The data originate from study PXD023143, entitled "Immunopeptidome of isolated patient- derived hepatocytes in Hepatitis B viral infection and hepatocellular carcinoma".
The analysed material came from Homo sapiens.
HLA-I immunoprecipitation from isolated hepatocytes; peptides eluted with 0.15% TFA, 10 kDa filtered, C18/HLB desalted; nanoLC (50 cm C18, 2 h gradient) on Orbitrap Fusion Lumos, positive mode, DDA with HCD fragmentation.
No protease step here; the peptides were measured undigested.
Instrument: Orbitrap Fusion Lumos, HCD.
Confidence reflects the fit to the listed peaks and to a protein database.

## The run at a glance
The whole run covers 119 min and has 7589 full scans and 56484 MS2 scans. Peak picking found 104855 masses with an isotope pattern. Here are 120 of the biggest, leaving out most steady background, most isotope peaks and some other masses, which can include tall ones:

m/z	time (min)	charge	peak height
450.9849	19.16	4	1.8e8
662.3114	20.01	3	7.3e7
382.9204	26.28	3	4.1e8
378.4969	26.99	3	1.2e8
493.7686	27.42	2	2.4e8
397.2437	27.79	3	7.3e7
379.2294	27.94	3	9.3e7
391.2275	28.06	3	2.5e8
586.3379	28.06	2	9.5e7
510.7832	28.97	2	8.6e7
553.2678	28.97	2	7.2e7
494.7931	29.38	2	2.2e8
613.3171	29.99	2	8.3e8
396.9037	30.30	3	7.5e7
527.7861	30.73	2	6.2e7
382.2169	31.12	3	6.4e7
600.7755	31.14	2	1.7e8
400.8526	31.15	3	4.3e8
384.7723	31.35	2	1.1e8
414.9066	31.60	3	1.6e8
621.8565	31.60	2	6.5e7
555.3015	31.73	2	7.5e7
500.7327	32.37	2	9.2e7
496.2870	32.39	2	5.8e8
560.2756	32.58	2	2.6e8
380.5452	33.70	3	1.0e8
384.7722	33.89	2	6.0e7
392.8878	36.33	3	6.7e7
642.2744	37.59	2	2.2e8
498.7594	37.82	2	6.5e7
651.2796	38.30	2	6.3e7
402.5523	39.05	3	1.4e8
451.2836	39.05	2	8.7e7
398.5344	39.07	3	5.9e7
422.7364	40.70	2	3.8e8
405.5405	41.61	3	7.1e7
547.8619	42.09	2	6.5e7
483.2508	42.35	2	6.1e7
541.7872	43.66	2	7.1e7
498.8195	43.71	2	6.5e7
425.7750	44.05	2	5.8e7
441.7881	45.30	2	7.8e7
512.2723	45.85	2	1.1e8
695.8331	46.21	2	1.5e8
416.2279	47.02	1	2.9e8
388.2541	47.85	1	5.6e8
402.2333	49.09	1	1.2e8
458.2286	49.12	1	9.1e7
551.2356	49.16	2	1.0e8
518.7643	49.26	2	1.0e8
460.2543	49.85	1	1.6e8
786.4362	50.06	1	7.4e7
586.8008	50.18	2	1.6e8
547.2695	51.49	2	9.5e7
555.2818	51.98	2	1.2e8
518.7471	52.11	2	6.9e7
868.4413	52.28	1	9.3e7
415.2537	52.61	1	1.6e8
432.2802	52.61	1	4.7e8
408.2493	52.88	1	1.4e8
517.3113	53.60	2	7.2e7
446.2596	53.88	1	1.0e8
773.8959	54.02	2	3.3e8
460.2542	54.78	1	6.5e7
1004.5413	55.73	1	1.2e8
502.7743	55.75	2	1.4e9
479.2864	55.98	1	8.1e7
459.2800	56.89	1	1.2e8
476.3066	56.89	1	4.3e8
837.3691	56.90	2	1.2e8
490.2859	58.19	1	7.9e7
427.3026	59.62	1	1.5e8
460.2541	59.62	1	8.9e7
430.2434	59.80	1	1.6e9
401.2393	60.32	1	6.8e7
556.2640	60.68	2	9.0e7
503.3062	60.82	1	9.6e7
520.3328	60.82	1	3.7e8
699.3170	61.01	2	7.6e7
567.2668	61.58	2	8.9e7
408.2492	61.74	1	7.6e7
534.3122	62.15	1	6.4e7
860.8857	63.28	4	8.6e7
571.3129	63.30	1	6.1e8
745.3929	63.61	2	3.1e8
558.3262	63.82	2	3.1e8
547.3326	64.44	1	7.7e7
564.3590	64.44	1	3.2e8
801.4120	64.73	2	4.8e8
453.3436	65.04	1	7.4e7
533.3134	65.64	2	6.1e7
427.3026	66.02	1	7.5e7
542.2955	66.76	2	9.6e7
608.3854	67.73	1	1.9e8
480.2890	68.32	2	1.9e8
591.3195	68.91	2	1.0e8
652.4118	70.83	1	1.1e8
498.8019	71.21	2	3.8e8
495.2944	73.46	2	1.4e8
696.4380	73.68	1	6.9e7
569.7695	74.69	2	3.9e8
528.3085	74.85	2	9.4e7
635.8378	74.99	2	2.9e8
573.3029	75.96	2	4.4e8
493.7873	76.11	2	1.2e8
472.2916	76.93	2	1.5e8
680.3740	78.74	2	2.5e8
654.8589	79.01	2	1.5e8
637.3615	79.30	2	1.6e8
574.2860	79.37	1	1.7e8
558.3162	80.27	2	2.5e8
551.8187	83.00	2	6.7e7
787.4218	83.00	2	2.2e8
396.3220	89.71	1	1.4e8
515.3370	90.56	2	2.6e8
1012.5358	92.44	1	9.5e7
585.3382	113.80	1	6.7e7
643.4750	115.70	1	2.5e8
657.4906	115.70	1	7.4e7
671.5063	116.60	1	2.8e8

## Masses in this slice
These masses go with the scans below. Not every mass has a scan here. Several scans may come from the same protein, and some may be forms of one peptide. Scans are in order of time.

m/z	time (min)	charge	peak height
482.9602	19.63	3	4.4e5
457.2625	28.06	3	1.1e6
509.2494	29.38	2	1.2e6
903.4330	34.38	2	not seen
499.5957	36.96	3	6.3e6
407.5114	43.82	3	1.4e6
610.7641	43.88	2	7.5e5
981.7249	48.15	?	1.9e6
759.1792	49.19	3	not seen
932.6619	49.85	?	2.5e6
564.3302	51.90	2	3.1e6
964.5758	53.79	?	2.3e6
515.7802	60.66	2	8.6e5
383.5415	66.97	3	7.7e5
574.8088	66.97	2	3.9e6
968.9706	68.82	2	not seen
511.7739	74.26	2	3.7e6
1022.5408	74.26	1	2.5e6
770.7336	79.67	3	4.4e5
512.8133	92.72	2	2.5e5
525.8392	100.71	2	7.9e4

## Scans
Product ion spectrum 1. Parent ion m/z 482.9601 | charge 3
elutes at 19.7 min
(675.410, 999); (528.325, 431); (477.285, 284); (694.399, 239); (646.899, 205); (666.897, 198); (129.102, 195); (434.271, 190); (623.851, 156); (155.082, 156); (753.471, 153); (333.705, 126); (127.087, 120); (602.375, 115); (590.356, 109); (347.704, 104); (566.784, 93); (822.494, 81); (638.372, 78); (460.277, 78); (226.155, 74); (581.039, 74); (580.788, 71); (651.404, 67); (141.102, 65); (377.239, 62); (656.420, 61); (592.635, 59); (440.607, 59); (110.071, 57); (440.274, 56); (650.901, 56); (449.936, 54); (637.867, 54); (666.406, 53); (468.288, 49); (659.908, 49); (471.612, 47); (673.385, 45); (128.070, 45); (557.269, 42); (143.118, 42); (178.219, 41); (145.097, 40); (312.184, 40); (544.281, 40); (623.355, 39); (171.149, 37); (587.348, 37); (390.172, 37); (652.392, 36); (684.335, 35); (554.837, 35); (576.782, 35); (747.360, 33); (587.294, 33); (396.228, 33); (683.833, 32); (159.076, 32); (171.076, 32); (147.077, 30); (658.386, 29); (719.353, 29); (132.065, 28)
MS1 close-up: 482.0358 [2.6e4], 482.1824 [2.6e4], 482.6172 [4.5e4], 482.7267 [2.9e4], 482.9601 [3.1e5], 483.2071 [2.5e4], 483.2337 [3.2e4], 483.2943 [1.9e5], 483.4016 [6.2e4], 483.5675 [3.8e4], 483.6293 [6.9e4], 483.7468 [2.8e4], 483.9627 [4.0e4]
Match: PGLARQAPKPRKQ
Confidence in the match: very high
Assignments:
| m/z | ion |
|---|---|
| 675.410 | y12^2 |
| 528.325 | y4 |
| 477.285 | precursor-NH3^3 |
| 694.399 | b7 |
| 646.899 | y11^2 |
| 666.897 | y12-NH3^2 |
| 155.082 | b2 |
| 753.471 | y6 |
| 127.087 | a2 |
| 590.356 | y10^2 |
| 347.704 | b7^2 |
| 460.277 | b9^2 |
| 226.155 | int(PK) |
| 651.404 | b12^2 13C |
| 377.239 | y6^2 |
| 656.420 | y5 |
| 650.901 | b12^2 |
| 666.406 | a7 |
| 312.184 | b6^2 |
| 554.837 | y9^2 |
| 396.228 | b8^2 |
| 147.077 | y1 |

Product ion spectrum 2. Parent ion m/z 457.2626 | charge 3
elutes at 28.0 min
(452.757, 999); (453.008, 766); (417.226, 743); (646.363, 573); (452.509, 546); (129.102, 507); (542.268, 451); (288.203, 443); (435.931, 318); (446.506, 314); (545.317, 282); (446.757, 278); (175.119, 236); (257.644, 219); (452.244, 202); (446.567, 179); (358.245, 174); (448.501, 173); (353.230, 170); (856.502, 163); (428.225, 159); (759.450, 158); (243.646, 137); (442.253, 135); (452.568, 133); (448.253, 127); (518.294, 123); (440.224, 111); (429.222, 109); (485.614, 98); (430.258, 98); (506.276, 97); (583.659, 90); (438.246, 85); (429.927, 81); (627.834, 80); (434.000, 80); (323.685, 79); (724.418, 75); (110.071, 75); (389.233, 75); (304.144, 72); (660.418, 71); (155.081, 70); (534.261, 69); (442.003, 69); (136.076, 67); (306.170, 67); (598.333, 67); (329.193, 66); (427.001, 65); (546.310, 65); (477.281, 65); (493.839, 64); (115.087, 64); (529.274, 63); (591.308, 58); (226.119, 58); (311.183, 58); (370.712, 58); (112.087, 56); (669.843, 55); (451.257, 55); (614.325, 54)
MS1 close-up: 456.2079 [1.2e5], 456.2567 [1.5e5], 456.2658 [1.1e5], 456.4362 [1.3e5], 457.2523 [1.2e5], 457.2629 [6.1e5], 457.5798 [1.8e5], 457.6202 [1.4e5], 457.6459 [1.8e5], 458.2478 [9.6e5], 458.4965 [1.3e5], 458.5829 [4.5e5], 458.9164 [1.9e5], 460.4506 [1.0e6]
Match: RM[Oxidation]LPPLTKNQR
Confidence in the match: very high
Assignments:
| m/z | ion |
|---|---|
| 417.226 | b3 |
| 646.363 | y5 |
| 435.931 | precursor-CH4SO^3 |
| 545.317 | y4 |
| 175.119 | y1 |
| 257.644 | b4^2 |
| 353.230 | b3-CH4SO |
| 856.502 | y7 |
| 759.450 | y6 |
| 323.685 | y5^2 |
| 724.418 | b6 |
| 389.233 | a3 |
| 304.144 | b2 |
| 660.418 | b6-CH4SO |
| 306.170 | b5^2 |
| 598.333 | b10^2 |
| 477.281 | b8^2 |
| 112.087 | R-NH3 immonium |
| 451.257 | precursor-H2O^3 |

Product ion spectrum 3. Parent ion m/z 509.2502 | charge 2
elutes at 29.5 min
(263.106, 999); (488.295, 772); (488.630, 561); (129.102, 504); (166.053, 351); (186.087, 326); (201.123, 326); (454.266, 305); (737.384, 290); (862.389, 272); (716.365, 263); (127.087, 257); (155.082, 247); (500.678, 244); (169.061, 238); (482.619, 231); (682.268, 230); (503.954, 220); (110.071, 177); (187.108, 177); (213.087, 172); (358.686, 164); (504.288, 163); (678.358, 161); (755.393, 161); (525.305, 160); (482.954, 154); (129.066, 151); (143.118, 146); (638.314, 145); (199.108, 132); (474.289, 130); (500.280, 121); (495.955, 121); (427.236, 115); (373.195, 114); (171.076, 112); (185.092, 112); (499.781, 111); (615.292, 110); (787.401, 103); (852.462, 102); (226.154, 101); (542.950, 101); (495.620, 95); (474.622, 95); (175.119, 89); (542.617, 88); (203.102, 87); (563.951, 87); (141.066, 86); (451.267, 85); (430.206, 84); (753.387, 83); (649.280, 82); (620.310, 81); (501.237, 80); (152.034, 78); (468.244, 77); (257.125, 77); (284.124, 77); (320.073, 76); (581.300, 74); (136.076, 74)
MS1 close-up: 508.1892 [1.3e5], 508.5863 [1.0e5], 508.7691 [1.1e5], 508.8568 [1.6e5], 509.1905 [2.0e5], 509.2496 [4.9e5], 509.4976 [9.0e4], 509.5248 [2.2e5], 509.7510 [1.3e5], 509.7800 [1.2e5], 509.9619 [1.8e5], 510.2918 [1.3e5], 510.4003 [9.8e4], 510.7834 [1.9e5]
Match: ETAPKEVPM[Oxidation]
Confidence in the match: very high
Assignments:
| m/z | ion |
|---|---|
| 263.106 | y2 |
| 166.053 | y1 |
| 454.266 | int(PKEV) |
| 737.384 | b7-H2O |
| 716.365 | y6 |
| 213.087 | b2-H2O |
| 358.686 | y6^2 |
| 755.393 | b7 |
| 638.314 | b6-H2O |
| 199.108 | y2-CH4SO |
| 787.401 | y7 |
| 203.102 | a2 |
| 284.124 | b3-H2O |

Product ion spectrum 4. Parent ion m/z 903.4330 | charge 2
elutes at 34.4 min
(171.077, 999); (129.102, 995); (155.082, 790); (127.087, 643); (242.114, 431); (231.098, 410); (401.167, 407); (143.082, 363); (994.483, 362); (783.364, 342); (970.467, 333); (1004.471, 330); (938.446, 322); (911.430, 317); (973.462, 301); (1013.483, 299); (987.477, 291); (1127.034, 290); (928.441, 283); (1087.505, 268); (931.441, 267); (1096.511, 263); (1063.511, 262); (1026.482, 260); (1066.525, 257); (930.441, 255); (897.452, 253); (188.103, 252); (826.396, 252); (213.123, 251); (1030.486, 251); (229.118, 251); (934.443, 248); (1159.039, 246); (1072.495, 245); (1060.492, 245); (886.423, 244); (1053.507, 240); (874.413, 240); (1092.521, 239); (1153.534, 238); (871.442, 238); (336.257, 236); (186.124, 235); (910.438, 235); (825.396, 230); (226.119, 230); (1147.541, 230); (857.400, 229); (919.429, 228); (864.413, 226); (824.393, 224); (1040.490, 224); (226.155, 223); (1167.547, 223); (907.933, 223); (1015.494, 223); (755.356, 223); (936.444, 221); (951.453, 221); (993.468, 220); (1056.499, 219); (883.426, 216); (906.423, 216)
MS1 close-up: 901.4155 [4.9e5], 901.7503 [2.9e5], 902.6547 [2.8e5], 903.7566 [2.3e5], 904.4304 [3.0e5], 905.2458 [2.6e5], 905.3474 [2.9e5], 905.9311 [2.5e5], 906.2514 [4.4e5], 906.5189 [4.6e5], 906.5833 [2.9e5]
Match: unassigned

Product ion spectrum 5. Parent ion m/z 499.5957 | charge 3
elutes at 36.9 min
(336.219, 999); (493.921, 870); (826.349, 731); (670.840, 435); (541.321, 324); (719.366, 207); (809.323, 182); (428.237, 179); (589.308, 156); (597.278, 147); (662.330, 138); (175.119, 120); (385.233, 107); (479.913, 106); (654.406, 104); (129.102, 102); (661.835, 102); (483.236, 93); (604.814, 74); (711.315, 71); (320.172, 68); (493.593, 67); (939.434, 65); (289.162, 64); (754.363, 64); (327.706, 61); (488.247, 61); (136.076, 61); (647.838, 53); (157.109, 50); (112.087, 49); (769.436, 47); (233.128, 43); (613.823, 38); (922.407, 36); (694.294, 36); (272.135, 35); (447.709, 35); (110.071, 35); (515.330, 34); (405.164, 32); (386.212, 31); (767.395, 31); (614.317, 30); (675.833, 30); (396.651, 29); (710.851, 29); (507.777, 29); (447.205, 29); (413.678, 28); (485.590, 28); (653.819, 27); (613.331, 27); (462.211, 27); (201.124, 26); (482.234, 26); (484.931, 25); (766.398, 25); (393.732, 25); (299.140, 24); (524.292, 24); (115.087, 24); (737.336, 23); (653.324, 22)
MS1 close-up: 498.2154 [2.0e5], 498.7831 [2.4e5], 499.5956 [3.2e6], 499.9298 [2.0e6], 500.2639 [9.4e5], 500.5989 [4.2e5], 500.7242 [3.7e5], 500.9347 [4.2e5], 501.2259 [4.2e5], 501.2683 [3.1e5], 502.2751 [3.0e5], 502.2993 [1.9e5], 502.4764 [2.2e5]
Match: RYYNNDLLRNR
Confidence in the match: very high
Assignments:
| m/z | ion |
|---|---|
| 336.219 | y5^2 |
| 493.921 | precursor-NH3^3 |
| 826.349 | b6 |
| 670.840 | y10^2 |
| 541.321 | y4-NH3 |
| 809.323 | b6-NH3 |
| 428.237 | y3-NH3 |
| 589.308 | y9^2 |
| 597.278 | b4 |
| 662.330 | y10-NH3^2 |
| 175.119 | y1 |
| 654.406 | y5-NH3 |
| 661.835 | b10^2 |
| 483.236 | b3 |
| 604.814 | b9^2 |
| 711.315 | b5 |
| 320.172 | b2 |
| 493.593 | precursor-H2O^3 |
| 939.434 | b7 |
| 289.162 | y2 |
| 327.706 | y5-NH3^2 |
| 136.076 | Y immonium |
| 157.109 | y1-H2O |
| 112.087 | R-NH3 immonium |
| 769.436 | y6-NH3 |
| 922.407 | b7-NH3 |
| 694.294 | b5-NH3 |
| 272.135 | y2-NH3 |
| 405.164 | b6-NH3^2 |
| 507.777 | y8^2 |
| 413.678 | b6^2 |
| 393.732 | y6^2 |
| 299.140 | b4^2 |
| 653.324 | b10-NH3^2 |

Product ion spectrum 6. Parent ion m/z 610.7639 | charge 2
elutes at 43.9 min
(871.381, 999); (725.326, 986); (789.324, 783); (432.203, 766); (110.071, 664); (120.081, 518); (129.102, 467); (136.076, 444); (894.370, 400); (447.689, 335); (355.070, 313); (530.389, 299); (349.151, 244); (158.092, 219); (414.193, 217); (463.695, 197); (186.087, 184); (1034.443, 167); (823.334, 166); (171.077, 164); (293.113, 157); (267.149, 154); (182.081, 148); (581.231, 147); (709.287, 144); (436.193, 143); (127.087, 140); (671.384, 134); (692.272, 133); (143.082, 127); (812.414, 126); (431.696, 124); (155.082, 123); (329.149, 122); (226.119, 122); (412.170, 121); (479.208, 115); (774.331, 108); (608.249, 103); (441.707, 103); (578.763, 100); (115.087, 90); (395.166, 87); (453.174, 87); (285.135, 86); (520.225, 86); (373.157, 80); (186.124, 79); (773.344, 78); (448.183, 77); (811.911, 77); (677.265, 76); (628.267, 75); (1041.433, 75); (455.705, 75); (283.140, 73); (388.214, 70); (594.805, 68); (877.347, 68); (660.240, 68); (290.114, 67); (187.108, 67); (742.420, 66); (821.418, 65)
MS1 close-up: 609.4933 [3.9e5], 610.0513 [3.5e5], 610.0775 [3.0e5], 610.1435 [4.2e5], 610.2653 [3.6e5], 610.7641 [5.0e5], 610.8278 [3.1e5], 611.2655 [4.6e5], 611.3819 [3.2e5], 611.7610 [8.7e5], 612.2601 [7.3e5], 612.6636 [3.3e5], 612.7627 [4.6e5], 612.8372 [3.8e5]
Match: FFHPPM[Oxidation]HEY
Confidence in the match: very high
Assignments:
| m/z | ion |
|---|---|
| 725.326 | y6-CH4SO |
| 789.324 | y6 |
| 432.203 | b3 |
| 110.071 | H immonium |
| 120.081 | F immonium |
| 136.076 | Y immonium |
| 414.193 | b3-H2O |
| 463.695 | y7^2 |
| 293.113 | y2-H2O |
| 267.149 | a2 |
| 182.081 | y1 |
| 692.272 | y5 |
| 431.696 | y7-CH4SO^2 |
| 479.208 | int(HPPM[Oxidation]) |
| 608.249 | int(PPM[Oxidation]HE) |
| 578.763 | precursor-CH4SO^2 |
| 395.166 | y6^2 |
| 520.225 | b8^2 |
| 773.344 | b6 |
| 448.183 | y3 |
| 455.705 | b7^2 |

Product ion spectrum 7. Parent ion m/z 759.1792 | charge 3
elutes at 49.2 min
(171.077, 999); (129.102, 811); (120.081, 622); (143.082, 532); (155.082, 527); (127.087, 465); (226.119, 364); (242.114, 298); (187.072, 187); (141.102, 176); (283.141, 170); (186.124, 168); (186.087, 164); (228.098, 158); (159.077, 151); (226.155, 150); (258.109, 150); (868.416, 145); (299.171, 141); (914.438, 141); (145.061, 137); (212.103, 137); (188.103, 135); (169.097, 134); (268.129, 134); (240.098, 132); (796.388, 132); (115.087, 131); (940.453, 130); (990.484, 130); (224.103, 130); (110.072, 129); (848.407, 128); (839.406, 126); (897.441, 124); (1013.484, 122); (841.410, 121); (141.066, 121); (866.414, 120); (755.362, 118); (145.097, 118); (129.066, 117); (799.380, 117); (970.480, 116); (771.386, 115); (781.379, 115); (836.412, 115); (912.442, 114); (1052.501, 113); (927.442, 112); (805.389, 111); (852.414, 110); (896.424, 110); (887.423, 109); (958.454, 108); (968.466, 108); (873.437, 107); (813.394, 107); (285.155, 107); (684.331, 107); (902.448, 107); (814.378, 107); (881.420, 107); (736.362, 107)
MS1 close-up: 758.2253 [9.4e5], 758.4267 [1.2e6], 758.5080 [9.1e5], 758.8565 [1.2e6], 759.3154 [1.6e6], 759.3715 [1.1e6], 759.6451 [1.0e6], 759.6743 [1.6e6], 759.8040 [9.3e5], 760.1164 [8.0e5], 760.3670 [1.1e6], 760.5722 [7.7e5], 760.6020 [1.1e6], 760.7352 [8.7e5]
Match: no reliable match

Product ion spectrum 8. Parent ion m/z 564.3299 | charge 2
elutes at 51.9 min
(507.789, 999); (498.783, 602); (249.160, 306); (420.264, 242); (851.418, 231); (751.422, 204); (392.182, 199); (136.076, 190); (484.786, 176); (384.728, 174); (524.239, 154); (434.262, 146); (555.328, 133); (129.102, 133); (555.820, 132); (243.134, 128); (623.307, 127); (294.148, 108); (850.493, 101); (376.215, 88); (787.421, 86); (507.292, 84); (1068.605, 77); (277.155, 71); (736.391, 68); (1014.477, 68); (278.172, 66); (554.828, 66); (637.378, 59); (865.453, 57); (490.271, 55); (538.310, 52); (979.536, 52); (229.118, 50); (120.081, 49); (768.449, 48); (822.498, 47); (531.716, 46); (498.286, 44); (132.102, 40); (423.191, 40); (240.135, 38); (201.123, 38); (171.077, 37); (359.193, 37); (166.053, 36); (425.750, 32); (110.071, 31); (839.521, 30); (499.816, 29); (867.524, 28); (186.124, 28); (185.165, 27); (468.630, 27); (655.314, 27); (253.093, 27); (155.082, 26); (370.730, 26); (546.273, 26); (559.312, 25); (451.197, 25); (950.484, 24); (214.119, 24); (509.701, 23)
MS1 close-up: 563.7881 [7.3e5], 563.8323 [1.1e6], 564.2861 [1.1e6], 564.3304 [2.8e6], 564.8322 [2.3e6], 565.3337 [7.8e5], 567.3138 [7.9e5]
Match: RRIEVNVEL
Confidence in the match: very high
Assignments:
| m/z | ion |
|---|---|
| 498.783 | b8^2 |
| 751.422 | b6-NH3 |
| 384.728 | b6^2 |
| 434.262 | b7^2 |
| 555.820 | precursor-NH3^2 |
| 243.134 | y2-H2O |
| 850.493 | b7-NH3 |
| 376.215 | b6-NH3^2 |
| 278.172 | b4^2 |
| 637.378 | b5-NH3 |
| 490.271 | b8-NH3^2 |
| 538.310 | b4-NH3 |
| 979.536 | b8-NH3 |
| 768.449 | b6 |
| 132.102 | y1 |
| 425.750 | b7-NH3^2 |
| 839.521 | a7 |
| 867.524 | b7 |

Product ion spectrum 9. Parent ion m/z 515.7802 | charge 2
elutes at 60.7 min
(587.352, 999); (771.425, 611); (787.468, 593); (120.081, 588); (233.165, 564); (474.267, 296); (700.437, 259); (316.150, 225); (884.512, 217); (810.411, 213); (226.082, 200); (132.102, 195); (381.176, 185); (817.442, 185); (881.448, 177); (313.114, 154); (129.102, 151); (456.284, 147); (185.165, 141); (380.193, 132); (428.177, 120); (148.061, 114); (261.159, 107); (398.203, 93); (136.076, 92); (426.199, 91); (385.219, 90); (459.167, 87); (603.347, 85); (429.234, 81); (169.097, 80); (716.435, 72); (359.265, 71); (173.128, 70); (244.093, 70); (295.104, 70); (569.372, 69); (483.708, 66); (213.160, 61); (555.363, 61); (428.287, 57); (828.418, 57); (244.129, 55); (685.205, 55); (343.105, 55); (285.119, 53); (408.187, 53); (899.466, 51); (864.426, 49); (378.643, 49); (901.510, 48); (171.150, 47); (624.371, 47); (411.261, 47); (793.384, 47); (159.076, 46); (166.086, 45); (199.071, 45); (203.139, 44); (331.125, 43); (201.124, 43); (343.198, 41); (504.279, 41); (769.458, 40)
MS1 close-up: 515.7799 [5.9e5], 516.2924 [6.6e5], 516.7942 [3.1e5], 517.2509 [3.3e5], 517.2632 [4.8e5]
Match: ENSILRDAL
Confidence in the match: very high
Assignments:
| m/z | ion |
|---|---|
| 587.352 | y5 |
| 787.468 | y7 |
| 474.267 | y4 |
| 700.437 | y6 |
| 810.411 | b7-H2O |
| 226.082 | b2-H2O |
| 132.102 | y1 |
| 881.448 | b8-H2O |
| 313.114 | b3-H2O |
| 426.199 | b4-H2O |
| 385.219 | int(LRD) |
| 244.093 | b2 |
| 828.418 | b7 |
| 899.466 | b8 |
| 901.510 | y8 |
| 203.139 | y2 |
| 331.125 | b3 |
| 769.458 | y7-H2O |

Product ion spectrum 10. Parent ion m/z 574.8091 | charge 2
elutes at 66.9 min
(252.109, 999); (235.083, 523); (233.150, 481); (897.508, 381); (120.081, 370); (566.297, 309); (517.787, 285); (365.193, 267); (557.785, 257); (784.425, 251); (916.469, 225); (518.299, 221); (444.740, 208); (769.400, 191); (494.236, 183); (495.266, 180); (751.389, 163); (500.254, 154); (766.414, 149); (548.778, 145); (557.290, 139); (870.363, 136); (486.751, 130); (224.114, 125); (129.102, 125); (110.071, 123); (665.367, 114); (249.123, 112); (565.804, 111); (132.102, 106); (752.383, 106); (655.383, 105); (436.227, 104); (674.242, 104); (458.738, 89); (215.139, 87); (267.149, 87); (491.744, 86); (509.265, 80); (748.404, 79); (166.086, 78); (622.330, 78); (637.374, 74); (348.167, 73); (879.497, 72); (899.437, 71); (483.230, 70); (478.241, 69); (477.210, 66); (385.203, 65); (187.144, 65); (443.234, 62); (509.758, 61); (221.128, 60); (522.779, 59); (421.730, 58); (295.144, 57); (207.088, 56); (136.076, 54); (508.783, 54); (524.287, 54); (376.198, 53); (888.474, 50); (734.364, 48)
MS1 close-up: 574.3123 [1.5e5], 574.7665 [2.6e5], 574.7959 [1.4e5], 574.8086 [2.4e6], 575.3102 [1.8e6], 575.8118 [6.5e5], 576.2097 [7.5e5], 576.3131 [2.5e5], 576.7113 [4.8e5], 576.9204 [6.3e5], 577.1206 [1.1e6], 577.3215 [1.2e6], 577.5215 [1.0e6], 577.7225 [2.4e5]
Match: NHLEKFFTL
Confidence in the match: very high
Assignments:
| m/z | ion |
|---|---|
| 252.109 | b2 |
| 235.083 | b2-NH3 |
| 233.150 | y2 |
| 897.508 | y7 |
| 120.081 | F immonium |
| 566.297 | precursor-NH3^2 |
| 517.787 | y8^2 |
| 365.193 | b3 |
| 784.425 | y6 |
| 916.469 | b7 |
| 518.299 | int(LEKF) |
| 769.400 | b6 |
| 494.236 | b4 |
| 751.389 | b6-H2O |
| 500.254 | b8-H2O^2 |
| 766.414 | y6-H2O |
| 224.114 | a2 |
| 110.071 | H immonium |
| 249.123 | int(FT) |
| 565.804 | precursor-H2O^2 |
| 132.102 | y1 |
| 655.383 | y5 |
| 458.738 | b7^2 |
| 215.139 | y2-H2O |
| 267.149 | int(FF-CO) |
| 509.265 | b8^2 |
| 622.330 | b5 |
| 637.374 | y5-H2O |
| 348.167 | b3-NH3 |
| 879.497 | y7-H2O |
| 899.437 | b7-NH3 |
| 477.210 | b4-NH3 |
| 385.203 | b6^2 |
| 221.128 | int(FT-CO) |
| 295.144 | int(FF) |
| 508.783 | y8-H2O^2 |
| 524.287 | int(KFFT) |
| 376.198 | b6-H2O^2 |
| 888.474 | a7 |

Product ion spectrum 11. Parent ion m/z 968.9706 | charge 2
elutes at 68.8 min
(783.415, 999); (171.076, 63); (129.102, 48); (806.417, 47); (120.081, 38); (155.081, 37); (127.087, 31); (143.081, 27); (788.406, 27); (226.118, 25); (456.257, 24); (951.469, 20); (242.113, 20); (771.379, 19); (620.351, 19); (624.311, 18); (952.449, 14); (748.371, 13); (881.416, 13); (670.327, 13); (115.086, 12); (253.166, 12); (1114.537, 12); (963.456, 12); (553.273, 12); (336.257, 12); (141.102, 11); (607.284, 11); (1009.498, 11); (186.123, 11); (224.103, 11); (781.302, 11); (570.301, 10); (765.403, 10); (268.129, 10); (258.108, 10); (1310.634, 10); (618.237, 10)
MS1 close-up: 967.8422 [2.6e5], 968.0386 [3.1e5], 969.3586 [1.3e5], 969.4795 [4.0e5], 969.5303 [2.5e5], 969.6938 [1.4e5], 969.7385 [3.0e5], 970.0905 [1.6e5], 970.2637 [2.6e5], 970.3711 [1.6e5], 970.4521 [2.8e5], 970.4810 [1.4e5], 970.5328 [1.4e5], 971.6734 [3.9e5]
Match: no confident match

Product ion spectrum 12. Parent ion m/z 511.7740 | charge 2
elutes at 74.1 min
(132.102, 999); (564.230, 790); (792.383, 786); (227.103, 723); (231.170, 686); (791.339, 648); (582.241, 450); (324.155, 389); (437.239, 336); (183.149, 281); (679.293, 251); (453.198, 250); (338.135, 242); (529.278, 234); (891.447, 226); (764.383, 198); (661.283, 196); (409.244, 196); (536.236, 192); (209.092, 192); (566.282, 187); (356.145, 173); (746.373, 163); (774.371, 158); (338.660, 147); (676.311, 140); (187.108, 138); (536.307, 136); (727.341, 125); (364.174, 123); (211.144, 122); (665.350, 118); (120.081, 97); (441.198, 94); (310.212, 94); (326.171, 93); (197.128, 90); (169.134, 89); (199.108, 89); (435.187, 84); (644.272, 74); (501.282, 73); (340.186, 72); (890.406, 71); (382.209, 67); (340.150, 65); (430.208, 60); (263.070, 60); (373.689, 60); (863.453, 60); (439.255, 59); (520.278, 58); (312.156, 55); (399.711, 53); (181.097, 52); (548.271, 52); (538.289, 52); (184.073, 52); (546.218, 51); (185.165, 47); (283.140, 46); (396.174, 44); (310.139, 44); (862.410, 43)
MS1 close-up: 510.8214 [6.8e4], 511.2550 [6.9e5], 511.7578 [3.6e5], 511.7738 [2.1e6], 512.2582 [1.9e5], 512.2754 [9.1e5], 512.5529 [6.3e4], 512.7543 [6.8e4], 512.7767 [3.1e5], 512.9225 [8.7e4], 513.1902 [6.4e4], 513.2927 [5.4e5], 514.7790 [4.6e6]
Match: EPEPEPIVL
Confidence in the match: high
Alternative assignments: PPEEEPLVL, very low
Another sequence also explains some of the peaks.
Assignments (top candidate):
| m/z | ion |
|---|---|
| 132.102 | y1 |
| 564.230 | b5-H2O |
| 792.383 | b7 |
| 227.103 | b2 |
| 231.170 | y2 |
| 582.241 | b5 |
| 324.155 | int(PEP) |
| 437.239 | int(PEPI) |
| 183.149 | int(PI-CO) |
| 679.293 | b6 |
| 453.198 | b4 |
| 338.135 | b3-H2O |
| 891.447 | b8 |
| 764.383 | a7 |
| 661.283 | b6-H2O |
| 209.092 | b2-H2O |
| 356.145 | b3 |
| 774.371 | b7-H2O |
| 536.307 | int(PEPIV) |
| 211.144 | int(PI) |
| 310.212 | int(PIV) |
| 199.108 | a2 |
| 435.187 | b4-H2O |
| 340.186 | int(EPI) |
| 863.453 | a8 |
| 439.255 | int(EPIV) |

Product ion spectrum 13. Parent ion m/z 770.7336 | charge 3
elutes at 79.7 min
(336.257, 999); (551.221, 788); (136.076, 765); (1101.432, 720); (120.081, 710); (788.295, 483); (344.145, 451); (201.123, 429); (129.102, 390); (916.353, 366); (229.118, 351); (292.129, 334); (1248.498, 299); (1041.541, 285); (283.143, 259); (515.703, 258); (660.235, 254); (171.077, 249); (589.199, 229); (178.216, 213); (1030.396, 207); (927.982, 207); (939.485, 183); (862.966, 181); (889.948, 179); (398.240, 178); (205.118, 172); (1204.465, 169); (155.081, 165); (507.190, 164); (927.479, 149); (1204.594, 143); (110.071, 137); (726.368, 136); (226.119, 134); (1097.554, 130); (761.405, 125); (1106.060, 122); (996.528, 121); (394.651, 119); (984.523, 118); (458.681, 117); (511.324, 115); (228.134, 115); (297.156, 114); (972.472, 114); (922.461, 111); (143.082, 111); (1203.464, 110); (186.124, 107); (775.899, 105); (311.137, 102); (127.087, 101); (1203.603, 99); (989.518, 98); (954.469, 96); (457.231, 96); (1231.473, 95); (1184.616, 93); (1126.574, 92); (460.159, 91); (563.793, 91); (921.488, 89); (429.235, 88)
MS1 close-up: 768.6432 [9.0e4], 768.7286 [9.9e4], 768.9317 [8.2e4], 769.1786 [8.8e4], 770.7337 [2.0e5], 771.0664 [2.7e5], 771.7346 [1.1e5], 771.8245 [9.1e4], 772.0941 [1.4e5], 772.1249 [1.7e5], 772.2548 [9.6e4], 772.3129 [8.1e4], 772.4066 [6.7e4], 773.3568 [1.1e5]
Match: VEDLESVGKGAVHDVKDVLDSV
Confidence in the match: high
Assignments:
| m/z | ion |
|---|---|
| 344.145 | b3 |
| 201.123 | a2 |
| 229.118 | b2 |
| 1041.541 | y20^2 |
| 927.982 | y18^2 13C |
| 939.485 | b18^2 |
| 862.966 | y17^2 |
| 889.948 | b17^2 |
| 205.118 | y2 |
| 927.479 | y18^2 |
| 110.071 | H immonium |
| 1097.554 | y21-NH3^2 |
| 761.405 | y15-NH3^2 |
| 1106.060 | y21^2 |
| 228.134 | int(GAV) |
| 989.518 | y9 |
| 457.231 | b4 |
| 1184.616 | b12 |
| 1126.574 | y10 |
| 563.793 | y10^2 |
| 429.235 | y8-NH3^2 |

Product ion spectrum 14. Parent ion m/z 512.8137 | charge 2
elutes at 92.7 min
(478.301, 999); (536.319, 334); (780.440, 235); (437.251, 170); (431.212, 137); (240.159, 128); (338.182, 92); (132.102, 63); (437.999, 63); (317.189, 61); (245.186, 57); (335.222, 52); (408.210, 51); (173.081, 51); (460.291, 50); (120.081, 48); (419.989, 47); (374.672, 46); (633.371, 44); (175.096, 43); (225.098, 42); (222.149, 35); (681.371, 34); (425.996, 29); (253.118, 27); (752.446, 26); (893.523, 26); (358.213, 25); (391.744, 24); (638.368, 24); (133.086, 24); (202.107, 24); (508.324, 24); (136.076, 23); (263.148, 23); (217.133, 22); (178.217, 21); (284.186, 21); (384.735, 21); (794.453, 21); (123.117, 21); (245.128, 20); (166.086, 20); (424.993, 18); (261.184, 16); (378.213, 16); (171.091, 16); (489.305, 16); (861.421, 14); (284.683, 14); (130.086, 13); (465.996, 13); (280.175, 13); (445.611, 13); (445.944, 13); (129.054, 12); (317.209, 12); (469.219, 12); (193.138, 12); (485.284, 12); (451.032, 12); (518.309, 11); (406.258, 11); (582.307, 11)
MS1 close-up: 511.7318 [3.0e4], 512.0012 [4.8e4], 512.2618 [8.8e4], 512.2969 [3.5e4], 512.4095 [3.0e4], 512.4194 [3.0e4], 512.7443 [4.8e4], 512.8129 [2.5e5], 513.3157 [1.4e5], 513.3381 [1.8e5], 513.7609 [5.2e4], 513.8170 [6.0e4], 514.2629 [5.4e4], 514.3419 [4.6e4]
Match: SHLVVPFLL
Confidence in the match: very high
Assignments:
| m/z | ion |
|---|---|
| 536.319 | b5 |
| 780.440 | b7 |
| 437.251 | b4 |
| 338.182 | b3 |
| 132.102 | y1 |
| 317.189 | b6^2 |
| 245.186 | y2 |
| 120.081 | F immonium |
| 633.371 | b6 |
| 225.098 | b2 |
| 752.446 | a7 |
| 893.523 | b8 |
| 358.213 | int(PFL) |
| 508.324 | a5 |
| 489.305 | y4 |
| 518.309 | b5-H2O |

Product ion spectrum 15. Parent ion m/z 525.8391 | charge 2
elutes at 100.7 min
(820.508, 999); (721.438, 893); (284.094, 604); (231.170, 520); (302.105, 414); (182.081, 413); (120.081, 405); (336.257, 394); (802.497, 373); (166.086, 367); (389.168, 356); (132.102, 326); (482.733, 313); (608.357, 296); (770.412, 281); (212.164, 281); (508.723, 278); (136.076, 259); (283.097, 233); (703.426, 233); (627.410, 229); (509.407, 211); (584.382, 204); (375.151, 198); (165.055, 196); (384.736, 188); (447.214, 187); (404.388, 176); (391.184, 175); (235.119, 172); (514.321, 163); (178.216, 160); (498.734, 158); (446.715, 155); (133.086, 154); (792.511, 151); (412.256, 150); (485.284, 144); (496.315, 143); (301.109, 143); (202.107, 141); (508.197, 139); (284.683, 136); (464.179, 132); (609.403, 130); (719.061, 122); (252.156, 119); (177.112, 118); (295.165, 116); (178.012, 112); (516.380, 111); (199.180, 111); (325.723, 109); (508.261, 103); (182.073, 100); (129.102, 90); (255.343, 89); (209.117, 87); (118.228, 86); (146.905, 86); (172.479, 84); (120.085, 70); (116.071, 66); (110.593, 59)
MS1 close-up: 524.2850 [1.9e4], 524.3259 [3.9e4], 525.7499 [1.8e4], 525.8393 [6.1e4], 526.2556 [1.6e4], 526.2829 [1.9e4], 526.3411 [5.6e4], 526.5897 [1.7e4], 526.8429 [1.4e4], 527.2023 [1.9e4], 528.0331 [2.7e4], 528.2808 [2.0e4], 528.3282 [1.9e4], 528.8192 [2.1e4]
Match: HPIFLLVVL
Confidence in the match: high
Assignments:
| m/z | ion |
|---|---|
| 820.508 | b7 |
| 721.438 | b6 |
| 231.170 | y2 |
| 120.081 | F immonium |
| 802.497 | b7-H2O |
| 132.102 | y1 |
| 608.357 | b5 |
| 703.426 | b6-H2O |
| 584.382 | int(PIFLL) |
| 235.119 | b2 |
| 792.511 | a7 |

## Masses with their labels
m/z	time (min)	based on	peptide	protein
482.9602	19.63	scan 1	PGLARQAPKPRKQ	DCD, a contaminant
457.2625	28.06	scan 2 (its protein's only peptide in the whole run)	RM[Oxidation]LPPLTKNQR	IRF1 (rests on one peptide)
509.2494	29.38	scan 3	ETAPKEVPM[Oxidation]	RRBP1
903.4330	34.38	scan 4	unassigned	-
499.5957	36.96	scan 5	RYYNNDLLRNR	SLCO2B1
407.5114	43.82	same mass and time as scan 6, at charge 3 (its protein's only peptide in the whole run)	FFHPPM[Oxidation]HEY	AGXT2 (rests on one peptide)
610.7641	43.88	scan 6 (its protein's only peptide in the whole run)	FFHPPM[Oxidation]HEY	AGXT2 (rests on one peptide)
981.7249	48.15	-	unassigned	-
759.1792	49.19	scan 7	unassigned	-
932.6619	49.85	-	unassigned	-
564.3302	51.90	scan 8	RRIEVNVEL	KPNA2
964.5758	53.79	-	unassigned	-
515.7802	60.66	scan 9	ENSILRDAL	RRBP1
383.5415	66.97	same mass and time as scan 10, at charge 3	NHLEKFFTL	DOCK8
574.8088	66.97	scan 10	NHLEKFFTL	DOCK8
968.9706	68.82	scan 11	unassigned	-
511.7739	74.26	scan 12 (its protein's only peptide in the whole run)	EPEPEPIVL	FAM83G (rests on one peptide)
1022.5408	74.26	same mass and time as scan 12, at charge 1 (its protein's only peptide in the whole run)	EPEPEPIVL	FAM83G (rests on one peptide)
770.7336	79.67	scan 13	VEDLESVGKGAVHDVKDVLDSV	DCD, a contaminant
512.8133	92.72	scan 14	SHLVVPFLL	SLCO2B1
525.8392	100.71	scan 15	HPIFLLVVL	SLCO2B1

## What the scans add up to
- Scans 1 and 13: 2 peptides of Dermcidin (DCD, P81605), a common contaminant. These scans cover residues 49-61 and 88-109 of its 110 residues.
- Scans 3 and 9: 2 peptides of Ribosome-binding protein 1 (RRBP1, Q9P2E9). These scans cover residues 171-179 and 801-809 of its 1410 residues.
- Scans 5, 14 and 15: 3 peptides of Solute carrier organic anion transporter family member 2B1 (SLCO2B1, O94956). These scans cover residues 370-378, 558-566 and 640-650 of its 709 residues.